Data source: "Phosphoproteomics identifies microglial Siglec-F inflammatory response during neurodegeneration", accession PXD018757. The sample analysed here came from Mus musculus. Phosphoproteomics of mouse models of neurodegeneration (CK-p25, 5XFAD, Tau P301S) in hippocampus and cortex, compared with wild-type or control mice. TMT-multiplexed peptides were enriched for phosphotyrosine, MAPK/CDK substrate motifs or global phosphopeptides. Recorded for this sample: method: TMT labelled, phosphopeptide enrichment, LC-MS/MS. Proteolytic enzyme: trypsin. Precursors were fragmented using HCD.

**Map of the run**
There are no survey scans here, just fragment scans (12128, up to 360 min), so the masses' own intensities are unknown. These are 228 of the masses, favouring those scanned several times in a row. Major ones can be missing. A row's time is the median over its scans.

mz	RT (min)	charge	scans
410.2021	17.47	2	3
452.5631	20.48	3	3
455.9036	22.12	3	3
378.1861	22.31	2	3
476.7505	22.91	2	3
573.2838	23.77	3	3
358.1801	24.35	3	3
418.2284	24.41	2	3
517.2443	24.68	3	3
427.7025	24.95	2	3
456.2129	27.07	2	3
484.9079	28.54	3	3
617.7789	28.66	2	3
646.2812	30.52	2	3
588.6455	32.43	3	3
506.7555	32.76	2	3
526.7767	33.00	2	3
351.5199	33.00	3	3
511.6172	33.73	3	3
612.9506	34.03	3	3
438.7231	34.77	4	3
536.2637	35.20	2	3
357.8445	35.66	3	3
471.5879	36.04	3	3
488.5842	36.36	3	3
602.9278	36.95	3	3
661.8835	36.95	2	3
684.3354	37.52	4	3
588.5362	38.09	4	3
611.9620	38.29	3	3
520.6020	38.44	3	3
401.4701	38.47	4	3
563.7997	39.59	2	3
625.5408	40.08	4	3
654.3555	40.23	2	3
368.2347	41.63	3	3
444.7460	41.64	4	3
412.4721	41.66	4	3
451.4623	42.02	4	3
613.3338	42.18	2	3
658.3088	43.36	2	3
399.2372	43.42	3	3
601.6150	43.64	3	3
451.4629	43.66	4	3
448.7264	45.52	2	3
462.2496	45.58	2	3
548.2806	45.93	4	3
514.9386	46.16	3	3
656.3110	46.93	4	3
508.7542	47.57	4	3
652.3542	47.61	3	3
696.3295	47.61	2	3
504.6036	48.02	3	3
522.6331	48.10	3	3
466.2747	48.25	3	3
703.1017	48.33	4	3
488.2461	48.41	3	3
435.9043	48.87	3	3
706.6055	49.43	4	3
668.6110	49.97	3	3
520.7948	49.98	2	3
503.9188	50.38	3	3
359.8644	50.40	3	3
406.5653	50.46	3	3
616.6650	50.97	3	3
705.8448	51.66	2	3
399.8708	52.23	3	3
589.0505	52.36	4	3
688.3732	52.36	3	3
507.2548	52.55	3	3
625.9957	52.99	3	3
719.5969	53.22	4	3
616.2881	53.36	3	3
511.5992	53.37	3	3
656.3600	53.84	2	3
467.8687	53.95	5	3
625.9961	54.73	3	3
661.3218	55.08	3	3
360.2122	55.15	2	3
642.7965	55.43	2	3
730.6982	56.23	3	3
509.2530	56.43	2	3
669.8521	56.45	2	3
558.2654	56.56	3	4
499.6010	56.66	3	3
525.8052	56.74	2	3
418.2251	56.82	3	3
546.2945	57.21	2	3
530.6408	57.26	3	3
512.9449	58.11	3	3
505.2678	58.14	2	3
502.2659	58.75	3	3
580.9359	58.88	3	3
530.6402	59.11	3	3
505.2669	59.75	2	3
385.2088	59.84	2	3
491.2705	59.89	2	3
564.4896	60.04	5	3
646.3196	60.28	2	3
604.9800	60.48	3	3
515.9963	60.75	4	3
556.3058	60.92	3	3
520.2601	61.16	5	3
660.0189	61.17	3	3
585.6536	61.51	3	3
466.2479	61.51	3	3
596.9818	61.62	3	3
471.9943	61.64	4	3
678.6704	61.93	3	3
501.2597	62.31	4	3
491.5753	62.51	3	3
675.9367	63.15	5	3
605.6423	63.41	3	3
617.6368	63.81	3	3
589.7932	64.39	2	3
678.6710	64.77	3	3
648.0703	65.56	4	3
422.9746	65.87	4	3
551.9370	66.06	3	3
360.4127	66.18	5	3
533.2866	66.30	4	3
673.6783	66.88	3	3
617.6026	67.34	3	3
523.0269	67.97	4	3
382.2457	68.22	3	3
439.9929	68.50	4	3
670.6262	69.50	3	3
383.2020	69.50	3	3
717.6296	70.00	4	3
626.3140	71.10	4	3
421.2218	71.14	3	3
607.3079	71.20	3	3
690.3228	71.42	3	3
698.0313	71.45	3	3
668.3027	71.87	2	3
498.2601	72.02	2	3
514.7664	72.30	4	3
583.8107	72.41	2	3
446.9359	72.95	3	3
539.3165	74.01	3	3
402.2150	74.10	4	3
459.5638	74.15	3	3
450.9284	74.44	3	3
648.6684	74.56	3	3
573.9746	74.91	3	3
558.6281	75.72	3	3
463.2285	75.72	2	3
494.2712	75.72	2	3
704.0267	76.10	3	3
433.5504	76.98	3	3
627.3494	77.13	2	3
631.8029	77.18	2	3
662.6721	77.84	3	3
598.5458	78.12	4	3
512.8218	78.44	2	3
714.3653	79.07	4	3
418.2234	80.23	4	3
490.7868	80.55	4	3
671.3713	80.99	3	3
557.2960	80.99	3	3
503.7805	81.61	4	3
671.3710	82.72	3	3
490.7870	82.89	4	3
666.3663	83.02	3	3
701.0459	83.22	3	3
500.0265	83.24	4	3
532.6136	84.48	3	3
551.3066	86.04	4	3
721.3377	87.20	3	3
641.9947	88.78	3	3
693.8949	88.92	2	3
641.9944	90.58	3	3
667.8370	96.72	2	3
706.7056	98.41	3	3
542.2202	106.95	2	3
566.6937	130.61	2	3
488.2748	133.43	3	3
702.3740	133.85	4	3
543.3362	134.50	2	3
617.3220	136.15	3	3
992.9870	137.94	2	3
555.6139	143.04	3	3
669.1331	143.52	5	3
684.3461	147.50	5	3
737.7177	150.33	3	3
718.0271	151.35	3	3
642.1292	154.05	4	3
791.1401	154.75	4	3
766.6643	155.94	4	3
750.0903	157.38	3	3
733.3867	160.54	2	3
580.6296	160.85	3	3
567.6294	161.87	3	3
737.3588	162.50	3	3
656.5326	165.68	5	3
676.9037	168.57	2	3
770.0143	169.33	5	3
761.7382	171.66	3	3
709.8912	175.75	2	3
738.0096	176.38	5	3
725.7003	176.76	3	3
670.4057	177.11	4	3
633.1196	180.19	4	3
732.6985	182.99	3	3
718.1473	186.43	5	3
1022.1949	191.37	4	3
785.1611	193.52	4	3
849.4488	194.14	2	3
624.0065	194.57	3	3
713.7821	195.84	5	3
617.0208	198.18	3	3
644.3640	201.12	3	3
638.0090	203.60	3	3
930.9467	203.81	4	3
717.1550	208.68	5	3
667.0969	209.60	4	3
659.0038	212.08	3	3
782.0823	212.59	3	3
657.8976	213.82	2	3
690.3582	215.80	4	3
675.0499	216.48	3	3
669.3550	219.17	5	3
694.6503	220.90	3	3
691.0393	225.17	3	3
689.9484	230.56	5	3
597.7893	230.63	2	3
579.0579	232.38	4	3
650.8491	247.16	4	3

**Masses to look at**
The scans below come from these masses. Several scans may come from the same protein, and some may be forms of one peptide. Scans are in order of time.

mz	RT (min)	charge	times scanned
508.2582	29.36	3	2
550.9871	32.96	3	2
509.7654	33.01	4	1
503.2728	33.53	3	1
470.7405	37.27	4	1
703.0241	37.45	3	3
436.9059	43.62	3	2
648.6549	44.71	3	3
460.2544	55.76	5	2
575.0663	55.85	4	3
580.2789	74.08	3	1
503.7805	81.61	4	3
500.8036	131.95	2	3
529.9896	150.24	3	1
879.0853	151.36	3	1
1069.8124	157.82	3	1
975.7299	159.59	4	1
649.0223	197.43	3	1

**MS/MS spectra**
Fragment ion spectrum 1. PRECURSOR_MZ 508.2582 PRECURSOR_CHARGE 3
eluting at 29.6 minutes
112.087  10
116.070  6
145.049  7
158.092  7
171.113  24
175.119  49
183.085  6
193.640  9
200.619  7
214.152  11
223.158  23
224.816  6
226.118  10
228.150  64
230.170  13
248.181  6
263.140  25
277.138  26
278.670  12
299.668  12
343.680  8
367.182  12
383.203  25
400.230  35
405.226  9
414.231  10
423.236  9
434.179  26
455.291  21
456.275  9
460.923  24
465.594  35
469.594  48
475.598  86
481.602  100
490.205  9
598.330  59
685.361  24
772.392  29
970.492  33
First choice: (+229.16)-RS(+79.97)PTSSPTPQR [99%]
Protein: Dynamin-1 (Dnm1, P39053)
Assigned peaks: 475.598 prec-H3PO4+++, 228.150 b2-H3PO4++, 598.330 y5, 175.119 y1, 400.230 y3, 970.492 y9, 772.392 y7, 277.138 b2++, 383.203 y3-NH3, 685.361 y6, 455.291 b2-H3PO4, 230.170 intact tag, 299.668 y5++, 367.182 b4-H2O++, 226.118 PQ internal, 414.231 b6-H3PO4++, 112.087 imm R-NH3, 193.640 b1++, 200.619 y3++, 158.092 y1-NH3

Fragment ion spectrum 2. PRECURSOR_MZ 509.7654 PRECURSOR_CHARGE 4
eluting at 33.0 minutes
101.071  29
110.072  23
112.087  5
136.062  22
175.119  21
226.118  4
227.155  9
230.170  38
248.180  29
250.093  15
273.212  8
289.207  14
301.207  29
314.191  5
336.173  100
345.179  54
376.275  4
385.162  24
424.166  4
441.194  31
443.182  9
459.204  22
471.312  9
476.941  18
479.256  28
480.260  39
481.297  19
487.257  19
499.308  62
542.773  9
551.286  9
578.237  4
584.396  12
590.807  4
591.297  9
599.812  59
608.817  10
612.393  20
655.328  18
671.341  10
First choice: (+229.16)-APTIQPQHS(+79.97)HEAVRR [99%]
Protein: Protein FAM131B (Fam131b, Q3TY60)
Assigned peaks: 499.308 b3, 599.812 y10-H3PO4++, 230.170 intact tag, 301.207 b1, 101.071 imm Q, 110.072 imm H, 459.204 y7-NH3++, 175.119 y1, 612.393 b4, 481.297 b3-H2O, 487.257 y8-H3PO4++, 584.396 a4, 551.286 y9-H3PO4++, 471.312 a3, 273.212 a1, 112.087 imm R-NH3, 314.191 y2-NH3

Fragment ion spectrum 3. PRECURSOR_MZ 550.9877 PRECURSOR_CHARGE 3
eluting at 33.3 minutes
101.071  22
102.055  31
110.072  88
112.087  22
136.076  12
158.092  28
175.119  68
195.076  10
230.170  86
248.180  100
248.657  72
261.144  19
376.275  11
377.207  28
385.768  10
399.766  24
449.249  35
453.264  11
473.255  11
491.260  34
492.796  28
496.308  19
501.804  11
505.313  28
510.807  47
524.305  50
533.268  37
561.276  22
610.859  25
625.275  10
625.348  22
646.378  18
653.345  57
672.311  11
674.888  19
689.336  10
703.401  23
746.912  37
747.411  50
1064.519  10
First choice: (+229.16)-K(+229.16)GPGPGGPGGAGGAR [99%]
Protein: Neurogranin (Nrgn, P60761)
Assigned peaks: 230.170 intact tag, 175.119 y1, 158.092 y1-NH3, 505.313 b7++, 610.859 b10++, 399.766 b4++, 703.401 b13++, 112.087 imm R-NH3, 496.308 b7-H2O++, 674.888 b12++, 646.378 b11++, 1064.519 y14

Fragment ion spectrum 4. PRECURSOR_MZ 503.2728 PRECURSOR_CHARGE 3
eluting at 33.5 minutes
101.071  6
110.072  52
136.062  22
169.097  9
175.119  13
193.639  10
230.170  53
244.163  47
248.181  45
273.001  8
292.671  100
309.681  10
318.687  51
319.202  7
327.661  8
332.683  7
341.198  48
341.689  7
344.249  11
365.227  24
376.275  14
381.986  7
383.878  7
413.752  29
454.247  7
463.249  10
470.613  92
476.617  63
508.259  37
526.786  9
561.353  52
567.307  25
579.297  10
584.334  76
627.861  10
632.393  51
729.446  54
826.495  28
First choice: (+229.16)-RES(+79.97)PPAGQK(+229.16) [99%]
Protein: Rap1 GTPase-activating protein 1 (Rap1gap, A2ALS5)
Assigned peaks: 292.671 b3-H3PO4++, 470.613 prec-H3PO4+++, 584.334 b3-H3PO4, 729.446 y5, 230.170 intact tag, 561.353 y3, 632.393 y4, 341.198 b4-H3PO4++, 413.752 y6++, 826.495 y6, 365.227 y5++, 376.275 y1, 193.639 b1++, 169.097 PA internal, 101.071 imm Q

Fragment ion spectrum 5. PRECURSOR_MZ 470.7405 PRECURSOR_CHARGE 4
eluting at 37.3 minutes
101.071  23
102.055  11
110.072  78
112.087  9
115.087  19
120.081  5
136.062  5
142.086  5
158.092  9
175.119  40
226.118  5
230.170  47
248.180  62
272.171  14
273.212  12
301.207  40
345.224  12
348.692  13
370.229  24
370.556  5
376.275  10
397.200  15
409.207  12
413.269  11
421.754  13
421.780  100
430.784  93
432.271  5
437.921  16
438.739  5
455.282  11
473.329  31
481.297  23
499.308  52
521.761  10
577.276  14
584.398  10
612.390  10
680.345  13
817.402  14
Against scan 2, this peptide measures about 156.10 Da lighter. Recurring here: that scan's b1, b3, b4 and y1.
First choice: (+229.16)-APTIQPQHS(+79.97)HEAVR [99%]
Protein: Protein FAM131B (Fam131b, Q3TY60)
Assigned peaks: 110.072 imm H, 499.308 b3, 230.170 intact tag, 301.207 b1, 175.119 y1, 101.071 imm Q, 481.297 b3-H2O, 817.402 y7-H3PO4, 680.345 y6-H3PO4, 409.207 y7-H3PO4++, 273.212 a1, 345.224 y3, 102.055 imm E, 612.390 b4, 584.398 a4, 521.761 y9-H3PO4++, 158.092 y1-NH3, 112.087 imm R-NH3

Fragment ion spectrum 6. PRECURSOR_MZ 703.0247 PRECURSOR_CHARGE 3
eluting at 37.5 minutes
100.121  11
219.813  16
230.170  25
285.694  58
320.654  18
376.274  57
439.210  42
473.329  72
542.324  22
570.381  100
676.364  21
First choice: (+229.16)-SRS(+79.97)PGTPAGEGSGSPPK(+229.16) [50%] or (+229.16)-SRSPGTPAGEGSGS(+79.97)PPK(+229.16) [15%] or (+229.16)-S(+79.97)RSPGTPAGEGSGSPPK(+229.16) [15%] or (+229.16)-SRSPGT(+79.97)PAGEGSGSPPK(+229.16) [5%]
Protein: Alpha-adducin (Add1, Q9QYC0)
Assigned peaks, taking the likeliest candidate: 570.381 y3, 473.329 y2, 285.694 y3++, 376.274 y1, 439.210 b6-H2O++, 230.170 intact tag, 542.324 b3-H3PO4, 320.654 b3++

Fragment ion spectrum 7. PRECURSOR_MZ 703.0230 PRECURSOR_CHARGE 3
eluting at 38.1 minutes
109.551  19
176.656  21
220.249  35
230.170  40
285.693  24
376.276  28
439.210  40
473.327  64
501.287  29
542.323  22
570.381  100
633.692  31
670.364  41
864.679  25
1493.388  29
First choice: (+229.16)-SRS(+79.97)PGTPAGEGSGSPPK(+229.16) [40%] or (+229.16)-SRSPGTPAGEGSGS(+79.97)PPK(+229.16) [25%] or (+229.16)-SRSPGT(+79.97)PAGEGSGSPPK(+229.16) [10%] or (+229.16)-S(+79.97)RSPGTPAGEGSGSPPK(+229.16) [5%]
Protein: Alpha-adducin (Add1, Q9QYC0)
Assigned peaks, taking the likeliest candidate: 570.381 y3, 473.327 y2, 670.364 prec-H3PO4+++, 439.210 b6-H2O++, 230.170 intact tag, 376.276 y1, 285.693 y3++, 542.323 b3-H3PO4

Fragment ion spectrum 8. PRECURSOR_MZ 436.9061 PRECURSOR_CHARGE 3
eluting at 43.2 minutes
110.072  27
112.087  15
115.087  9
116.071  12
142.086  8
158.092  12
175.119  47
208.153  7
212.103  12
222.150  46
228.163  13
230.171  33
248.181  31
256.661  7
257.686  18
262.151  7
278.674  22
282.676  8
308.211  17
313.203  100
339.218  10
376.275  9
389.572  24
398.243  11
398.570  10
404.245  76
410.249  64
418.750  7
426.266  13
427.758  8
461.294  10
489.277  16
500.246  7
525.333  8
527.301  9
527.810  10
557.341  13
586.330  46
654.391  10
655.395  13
First choice: (+229.16)-GRVT(+79.97)PNLSR [99%]
Protein: Protein Aster-A (Gramd1a, Q8VEF1)
Assigned peaks: 313.203 b4-H3PO4++, 404.245 prec-H3PO4+++, 175.119 y1, 222.150 b2++, 586.330 y5, 230.171 intact tag, 489.277 y4, 112.087 imm R-NH3, 426.266 b2-NH3, 212.103 PN internal, 158.092 y1-NH3, 525.333 b3-NH3, 418.750 b6-H3PO4++, 262.151 y2

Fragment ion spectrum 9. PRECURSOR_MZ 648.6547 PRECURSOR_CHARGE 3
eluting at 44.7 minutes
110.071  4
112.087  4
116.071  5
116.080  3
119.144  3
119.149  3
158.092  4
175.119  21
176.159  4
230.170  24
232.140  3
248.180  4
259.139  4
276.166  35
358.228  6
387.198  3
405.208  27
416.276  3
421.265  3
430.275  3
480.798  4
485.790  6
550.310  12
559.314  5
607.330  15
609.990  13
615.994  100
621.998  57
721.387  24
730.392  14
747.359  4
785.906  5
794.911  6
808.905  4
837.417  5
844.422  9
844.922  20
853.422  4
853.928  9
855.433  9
First choice: (+229.16)-QK(+229.16)GS(+79.97)EENLDETR [99%]
Protein: Alpha-adducin (Add1, Q9QYC0)
Assigned peaks: 615.994 prec-H3PO4+++, 276.166 y2, 405.208 y3, 721.387 b9-H3PO4++, 230.170 intact tag, 175.119 y1, 607.330 b7-H3PO4++, 550.310 b6-H3PO4++, 358.228 b1, 485.790 b5-H3PO4++, 785.906 b10-H3PO4++, 259.139 y2-NH3, 158.092 y1-NH3, 747.359 y6, 112.087 imm R-NH3, 421.265 b4-H3PO4++, 387.198 y3-H2O

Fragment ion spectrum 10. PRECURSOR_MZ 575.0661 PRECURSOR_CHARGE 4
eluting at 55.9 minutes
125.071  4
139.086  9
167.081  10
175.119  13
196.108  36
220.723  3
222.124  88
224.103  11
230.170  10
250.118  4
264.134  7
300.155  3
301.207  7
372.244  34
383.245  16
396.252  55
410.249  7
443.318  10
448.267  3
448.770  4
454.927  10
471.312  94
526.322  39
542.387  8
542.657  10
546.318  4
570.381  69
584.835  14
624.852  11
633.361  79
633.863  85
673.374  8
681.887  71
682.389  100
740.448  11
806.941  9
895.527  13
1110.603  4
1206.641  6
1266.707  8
First choice: (+229.16)-AAVVTS(+79.97)PPPTTAPHK(+229.16)ER [90%] or (+229.16)-AAVVT(+79.97)SPPPTTAPHK(+229.16)ER [5%]
Protein: Alpha-adducin (Add1, Q9QYC0)
Assigned peaks, taking the likeliest candidate: 682.389 y10++ M+1, 471.312 b3, 633.863 y9++ M+1, 633.361 y9++, 681.887 y10++, 570.381 b4, 372.244 b2, 584.835 y8++, 895.527 y5, 175.119 y1, 624.852 y9-NH3++, 740.448 b6-H3PO4, 443.318 a3, 230.170 intact tag, 454.927 y10+++, 673.374 y10-NH3++, 542.387 a4, 301.207 b1, 448.770 y5++ M+1, 448.267 y5++, 300.155 PTT internal

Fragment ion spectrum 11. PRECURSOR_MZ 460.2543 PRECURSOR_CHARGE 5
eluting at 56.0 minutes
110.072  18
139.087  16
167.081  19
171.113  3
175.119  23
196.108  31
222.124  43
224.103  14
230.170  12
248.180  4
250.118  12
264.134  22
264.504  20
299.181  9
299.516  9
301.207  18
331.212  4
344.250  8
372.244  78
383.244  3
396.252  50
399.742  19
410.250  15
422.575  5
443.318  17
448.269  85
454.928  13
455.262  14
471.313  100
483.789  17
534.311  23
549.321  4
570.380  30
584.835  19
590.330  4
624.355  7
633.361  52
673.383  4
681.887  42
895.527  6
Same neutral mass as scan 10, in a different charge state and at about the same time. Shared peaks include that scan's b4, y1, y5, y5++, y8++, y9++, y10++ and y10+++.
First choice: (+229.16)-AAVVTS(+79.97)PPPTTAPHK(+229.16)ER [90%] or (+229.16)-AAVVT(+79.97)SPPPTTAPHK(+229.16)ER [5%]
Protein: Alpha-adducin (Add1, Q9QYC0)
Assigned peaks, taking the likeliest candidate: 471.313 b3, 448.269 y5++, 372.244 b2, 633.361 y9++, 681.887 y10++, 570.380 b4, 175.119 y1, 534.311 y7++, 584.835 y8++, 399.742 y4++, 110.072 imm H, 301.207 b1, 483.789 y6++, 443.318 a3, 455.262 y10+++ M+1, 454.928 y10+++, 230.170 intact tag, 299.516 y5+++ M+1, 299.181 y5+++, 344.250 a2, 624.355 y9-H2O++, 895.527 y5, 422.575 y9+++, 331.212 y3++, 171.113 AV internal

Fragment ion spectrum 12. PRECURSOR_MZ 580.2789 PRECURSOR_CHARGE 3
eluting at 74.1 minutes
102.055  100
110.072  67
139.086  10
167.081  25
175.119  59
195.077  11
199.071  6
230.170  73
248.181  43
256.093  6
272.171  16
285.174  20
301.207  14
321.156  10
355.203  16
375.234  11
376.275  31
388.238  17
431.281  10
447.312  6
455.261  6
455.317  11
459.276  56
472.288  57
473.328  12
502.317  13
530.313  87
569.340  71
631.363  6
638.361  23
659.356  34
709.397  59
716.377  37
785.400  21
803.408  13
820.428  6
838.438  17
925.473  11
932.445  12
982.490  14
First choice: (+229.16)-ASAAEGSEAS(+79.97)PPSLR [99%]
Protein: Kelch repeat and BTB domain-containing protein 11 (Kbtbd11, Q8BNW9)
Assigned peaks: 102.055 imm E, 530.313 b4, 230.170 intact tag, 569.340 y5, 709.397 y7-H3PO4, 175.119 y1, 472.288 y4, 459.276 b3, 716.377 b6, 659.356 b5, 638.361 y6-H3PO4, 785.400 b7-H2O, 285.174 y5++, 838.438 y8-H3PO4, 388.238 b2, 355.203 y7-H3PO4++, 301.207 b1, 982.490 y10-H3PO4, 502.317 a4, 803.408 b7, 932.445 b8, 375.234 y3, 925.473 y9-H3PO4, 431.281 a3, 631.363 a5, 455.261 y4-NH3

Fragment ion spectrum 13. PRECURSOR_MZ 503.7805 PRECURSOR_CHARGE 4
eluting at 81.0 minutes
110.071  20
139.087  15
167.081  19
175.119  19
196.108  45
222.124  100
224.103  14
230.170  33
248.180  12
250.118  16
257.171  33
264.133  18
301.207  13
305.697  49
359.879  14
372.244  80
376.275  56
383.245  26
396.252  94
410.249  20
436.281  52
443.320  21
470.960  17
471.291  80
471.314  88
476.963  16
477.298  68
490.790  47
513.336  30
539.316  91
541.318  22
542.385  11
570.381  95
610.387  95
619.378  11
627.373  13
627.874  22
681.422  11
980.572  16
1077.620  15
Compared with scan 11, the neutral mass is about 285.14 Da lighter. Shared peaks include scan 11's b1, b2, b3 and b4. Shifted by that mass, divided by the ion's charge: scan 11's y4++ to 257.171 (y2++ here), y5 to 610.387 (y3 here), y5++ to 305.697 (y3++ here), y9++ to 490.790 (y7++ here), y10++ to 539.316 (y8++ here).
First choice: (+229.16)-AAVVTS(+79.97)PPPTTAPHK(+229.16) [90%] or (+229.16)-AAVVT(+79.97)SPPPTTAPHK(+229.16) [5%]
Protein: Alpha-adducin (Add1, Q9QYC0)
Assigned peaks, taking the likeliest candidate: 570.381 b4, 610.387 y3, 539.316 y8++, 471.314 b3, 372.244 b2, 376.275 y1, 305.697 y3++, 490.790 y7++, 257.171 y2++, 230.170 intact tag, 513.336 y2, 443.320 a3, 110.071 imm H, 980.572 y7, 1077.620 y8, 359.879 y8+++, 301.207 b1, 681.422 y4, 542.385 a4

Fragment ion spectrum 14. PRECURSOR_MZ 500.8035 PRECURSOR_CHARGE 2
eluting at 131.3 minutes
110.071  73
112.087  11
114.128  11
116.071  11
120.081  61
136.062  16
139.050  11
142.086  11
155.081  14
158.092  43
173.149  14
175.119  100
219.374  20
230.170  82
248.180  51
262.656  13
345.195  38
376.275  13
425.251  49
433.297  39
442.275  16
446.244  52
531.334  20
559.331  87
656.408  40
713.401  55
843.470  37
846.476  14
First choice: (+229.16)-DTLPGLR [99%]
Protein: Dynamin-1 (Dnm1, P39053)
Assigned peaks: 175.119 y1, 559.331 b3, 230.170 intact tag, 713.401 b5, 446.244 b2, 425.251 y4-NH3, 158.092 y1-NH3, 656.408 y6, 345.195 b1, 531.334 a3, 442.275 y4, 155.081 PG internal, 112.087 imm R-NH3

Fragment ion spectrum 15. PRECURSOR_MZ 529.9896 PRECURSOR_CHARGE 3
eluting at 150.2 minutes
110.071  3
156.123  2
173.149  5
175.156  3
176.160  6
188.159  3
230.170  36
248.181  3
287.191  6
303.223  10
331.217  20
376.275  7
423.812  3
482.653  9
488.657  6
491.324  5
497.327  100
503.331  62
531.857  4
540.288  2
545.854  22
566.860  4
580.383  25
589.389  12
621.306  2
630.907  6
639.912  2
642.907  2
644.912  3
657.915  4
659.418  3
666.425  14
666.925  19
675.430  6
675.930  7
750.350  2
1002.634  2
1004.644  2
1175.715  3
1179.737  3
First choice: (+229.16)-TPS(+79.97)FLK(+229.16)K(+229.16) [85%]
Protein: Alpha-adducin (Add1, Q9QYC0) (or a close relative)
Assigned peaks: 497.327 prec-H3PO4+++, 230.170 intact tag, 580.383 y6-H3PO4++, 331.217 b1, 303.223 a1, 376.275 y1, 531.857 y5-H3PO4++, 423.812 y3++

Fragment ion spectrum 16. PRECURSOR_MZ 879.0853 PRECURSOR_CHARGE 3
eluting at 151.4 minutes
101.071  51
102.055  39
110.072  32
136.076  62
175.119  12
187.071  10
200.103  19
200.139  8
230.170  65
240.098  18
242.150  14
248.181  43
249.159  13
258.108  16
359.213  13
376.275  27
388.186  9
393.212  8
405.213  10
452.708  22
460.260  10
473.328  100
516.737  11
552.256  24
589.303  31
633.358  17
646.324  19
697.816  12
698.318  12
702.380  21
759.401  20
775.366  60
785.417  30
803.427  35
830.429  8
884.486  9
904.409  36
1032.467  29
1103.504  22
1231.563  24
First choice: (+229.16)-ETEGEEQAQYLQVTS(+79.97)C(+57.02)PK(+229.16) [95%] or (+229.16)-ETEGEEQAQYLQVT(+79.97)SC(+57.02)PK(+229.16) [5%]
Protein: Potassium voltage-gated channel subfamily A member 2 (Kcna2, P63141)
Assigned peaks, taking the likeliest candidate: 473.328 y2, 230.170 intact tag, 136.076 imm Y, 775.366 b5, 101.071 imm Q, 102.055 imm E, 904.409 b6, 803.427 y5-H3PO4, 589.303 b3, 1032.467 b7, 376.275 y1, 1231.563 b9, 1103.504 b8, 702.380 y4-H3PO4, 200.103 QA internal, 646.324 b4, 240.098 EQ-H2O internal, 633.358 y3, 258.108 EQ internal, 242.150 LQ internal, 359.213 b1, 460.260 b2, 405.213 QYL internal, 187.071 EG internal

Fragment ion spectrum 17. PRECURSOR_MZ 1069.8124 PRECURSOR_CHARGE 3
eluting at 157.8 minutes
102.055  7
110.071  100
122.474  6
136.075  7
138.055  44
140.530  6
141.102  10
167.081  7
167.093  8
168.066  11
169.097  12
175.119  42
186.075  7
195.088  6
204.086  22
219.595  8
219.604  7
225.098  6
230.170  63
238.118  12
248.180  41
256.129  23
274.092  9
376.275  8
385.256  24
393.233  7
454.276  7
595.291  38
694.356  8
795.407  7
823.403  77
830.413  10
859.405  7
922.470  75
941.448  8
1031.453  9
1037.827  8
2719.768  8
First choice: (+229.16)-YSDVEVPASVTGHSFASDGDSGTC(+57.02)S(+79.97)PLR [80%] or (+229.16)-YSDVEVPASVTGHSFASDGDS(+79.97)GTC(+57.02)SPLR [5%]
Protein: Alpha-adducin (Add1, Q9QYC0)
Assigned peaks, taking the likeliest candidate: 110.071 imm H, 823.403 b5, 922.470 b6, 230.170 intact tag, 175.119 y1, 595.291 b3, 385.256 y3, 256.129 PAS internal, 238.118 PAS-H2O internal, 169.097 PA internal, 141.102 PA-CO internal, 1031.453 y10-H3PO4, 167.093 GH-CO internal, 694.356 b4, 859.405 y8-H3PO4, 393.233 b1, 454.276 y4-H3PO4, 136.075 imm Y, 102.055 imm E, 795.407 a5, 225.098 HS internal, 195.088 GH internal

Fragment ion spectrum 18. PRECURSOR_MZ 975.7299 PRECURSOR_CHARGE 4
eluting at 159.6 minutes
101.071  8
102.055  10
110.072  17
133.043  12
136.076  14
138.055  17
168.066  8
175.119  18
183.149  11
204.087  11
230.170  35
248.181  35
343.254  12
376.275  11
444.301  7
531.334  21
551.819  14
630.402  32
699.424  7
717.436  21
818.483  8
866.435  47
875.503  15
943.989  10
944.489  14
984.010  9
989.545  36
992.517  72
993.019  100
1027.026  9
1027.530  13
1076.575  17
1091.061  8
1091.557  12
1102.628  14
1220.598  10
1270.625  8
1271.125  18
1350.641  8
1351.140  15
First choice: (+229.16)-ITSVSTGNLC(+57.02)TEEQS(+79.97)PPPRPEAYPIPTQTYTR [90%]
Protein: Afadin (Afdn, Q9QZQ1)
Assigned peaks: 993.019 y17++ M+1, 992.517 y17++, 866.435 y7, 989.545 b8, 230.170 intact tag, 630.402 b4, 717.436 b5, 531.334 b3, 1271.125 y22-H3PO4++ M+1, 175.119 y1, 1076.575 y9, 875.503 b7, 1351.140 y23-H3PO4++ M+1, 136.076 imm Y, 1102.628 b9, 944.489 y16++ M+1, 1027.530 y18-H3PO4++ M+1, 343.254 b1, 1091.557 y19-H3PO4++ M+1, 133.043 imm C(cam), 102.055 imm E, 943.989 y16++, 984.010 y17-NH3++, 1027.026 y18-H3PO4++, 818.483 b6, 1350.641 y23-H3PO4++, 1270.625 y22-H3PO4++, 1091.061 y19-H3PO4++, 101.071 imm Q, 699.424 b5-H2O, 444.301 b2

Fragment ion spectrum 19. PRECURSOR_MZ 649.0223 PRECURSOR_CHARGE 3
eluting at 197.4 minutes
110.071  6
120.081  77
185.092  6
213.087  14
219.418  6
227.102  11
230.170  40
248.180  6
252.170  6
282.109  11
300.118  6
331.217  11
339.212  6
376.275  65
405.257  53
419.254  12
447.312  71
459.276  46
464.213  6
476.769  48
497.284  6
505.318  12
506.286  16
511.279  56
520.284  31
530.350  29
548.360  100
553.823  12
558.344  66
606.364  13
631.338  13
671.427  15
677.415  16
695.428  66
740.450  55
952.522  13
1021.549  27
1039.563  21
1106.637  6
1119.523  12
First choice: (+229.16)-TQVLS(+79.97)PDSLFTAK(+229.16) [99%]
Protein: Afadin (Afdn, Q9QZQ1)
Assigned peaks: 548.360 y3, 120.081 imm F, 447.312 y2, 695.428 y4, 558.344 b3, 376.275 y1, 740.450 b5-H3PO4, 459.276 b2, 230.170 intact tag, 530.350 a3, 1039.563 b8-H3PO4, 677.415 y4-H2O, 671.427 b4, 213.087 PD internal, 952.522 b7-H3PO4, 1119.523 b8-H2O, 331.217 b1, 282.109 PDS-H2O internal, 300.118 PDS internal, 339.212 y4-H2O++, 185.092 PD-CO internal

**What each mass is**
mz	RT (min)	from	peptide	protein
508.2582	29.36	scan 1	(+229.16)-RS(+79.97)PTSSPTPQR	Dnm1
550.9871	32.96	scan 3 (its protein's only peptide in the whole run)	(+229.16)-K(+229.16)GPGPGGPGGAGGAR	Nrgn (rests on one peptide)
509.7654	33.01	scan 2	(+229.16)-APTIQPQHS(+79.97)HEAVRR	Fam131b
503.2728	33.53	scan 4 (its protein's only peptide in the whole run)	(+229.16)-RES(+79.97)PPAGQK(+229.16)	Rap1gap (rests on one peptide)
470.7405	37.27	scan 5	(+229.16)-APTIQPQHS(+79.97)HEAVR	Fam131b
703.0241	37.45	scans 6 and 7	(+229.16)-SRS(+79.97)PGTPAGEGSGSPPK(+229.16) (site uncertain)	Add1
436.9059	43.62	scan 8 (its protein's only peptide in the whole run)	(+229.16)-GRVT(+79.97)PNLSR	Gramd1a (rests on one peptide)
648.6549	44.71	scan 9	(+229.16)-QK(+229.16)GS(+79.97)EENLDETR	Add1
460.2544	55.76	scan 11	(+229.16)-AAVVTS(+79.97)PPPTTAPHK(+229.16)ER (site uncertain)	Add1
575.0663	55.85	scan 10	(+229.16)-AAVVTS(+79.97)PPPTTAPHK(+229.16)ER (site uncertain)	Add1
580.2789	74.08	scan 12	(+229.16)-ASAAEGSEAS(+79.97)PPSLR	Kbtbd11
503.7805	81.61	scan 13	(+229.16)-AAVVTS(+79.97)PPPTTAPHK(+229.16) (site uncertain)	Add1
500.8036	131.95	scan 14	(+229.16)-DTLPGLR	Dnm1
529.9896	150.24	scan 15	(+229.16)-TPS(+79.97)FLK(+229.16)K(+229.16)	Add1 (or a close relative)
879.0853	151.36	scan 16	(+229.16)-ETEGEEQAQYLQVTS(+79.97)C(+57.02)PK(+229.16) (site uncertain)	Kcna2
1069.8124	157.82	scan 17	(+229.16)-YSDVEVPASVTGHSFASDGDSGTC(+57.02)S(+79.97)PLR (site uncertain)	Add1
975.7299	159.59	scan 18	(+229.16)-ITSVSTGNLC(+57.02)TEEQS(+79.97)PPPRPEAYPIPTQTYTR	Afdn
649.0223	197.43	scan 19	(+229.16)-TQVLS(+79.97)PDSLFTAK(+229.16)	Afdn

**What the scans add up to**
- Scans 1 and 14: 2 peptides of Dynamin-1 (Dnm1, P39053). These scans cover residues 291-297 and 773-783 of its 867 residues.
- Scans 2 and 5: 2 peptides of Protein FAM131B (Fam131b, Q3TY60). These scans cover residues 94-108 of its 332 residues.
- Scans 6, 7, 9, 10, 11, 13, 15 and 17: 6 peptides of Alpha-adducin (Add1, Q9QYC0). These scans cover residues 7-23, 353-369, 407-434, 583-594 and 722-728 of its 735 residues. 1 of the peptides could also come from a close relative.
- Scans 18 and 19: 2 peptides of Afadin (Afdn, Q9QZQ1). These scans cover residues 1197-1228 and 1715-1727 of its 1820 residues.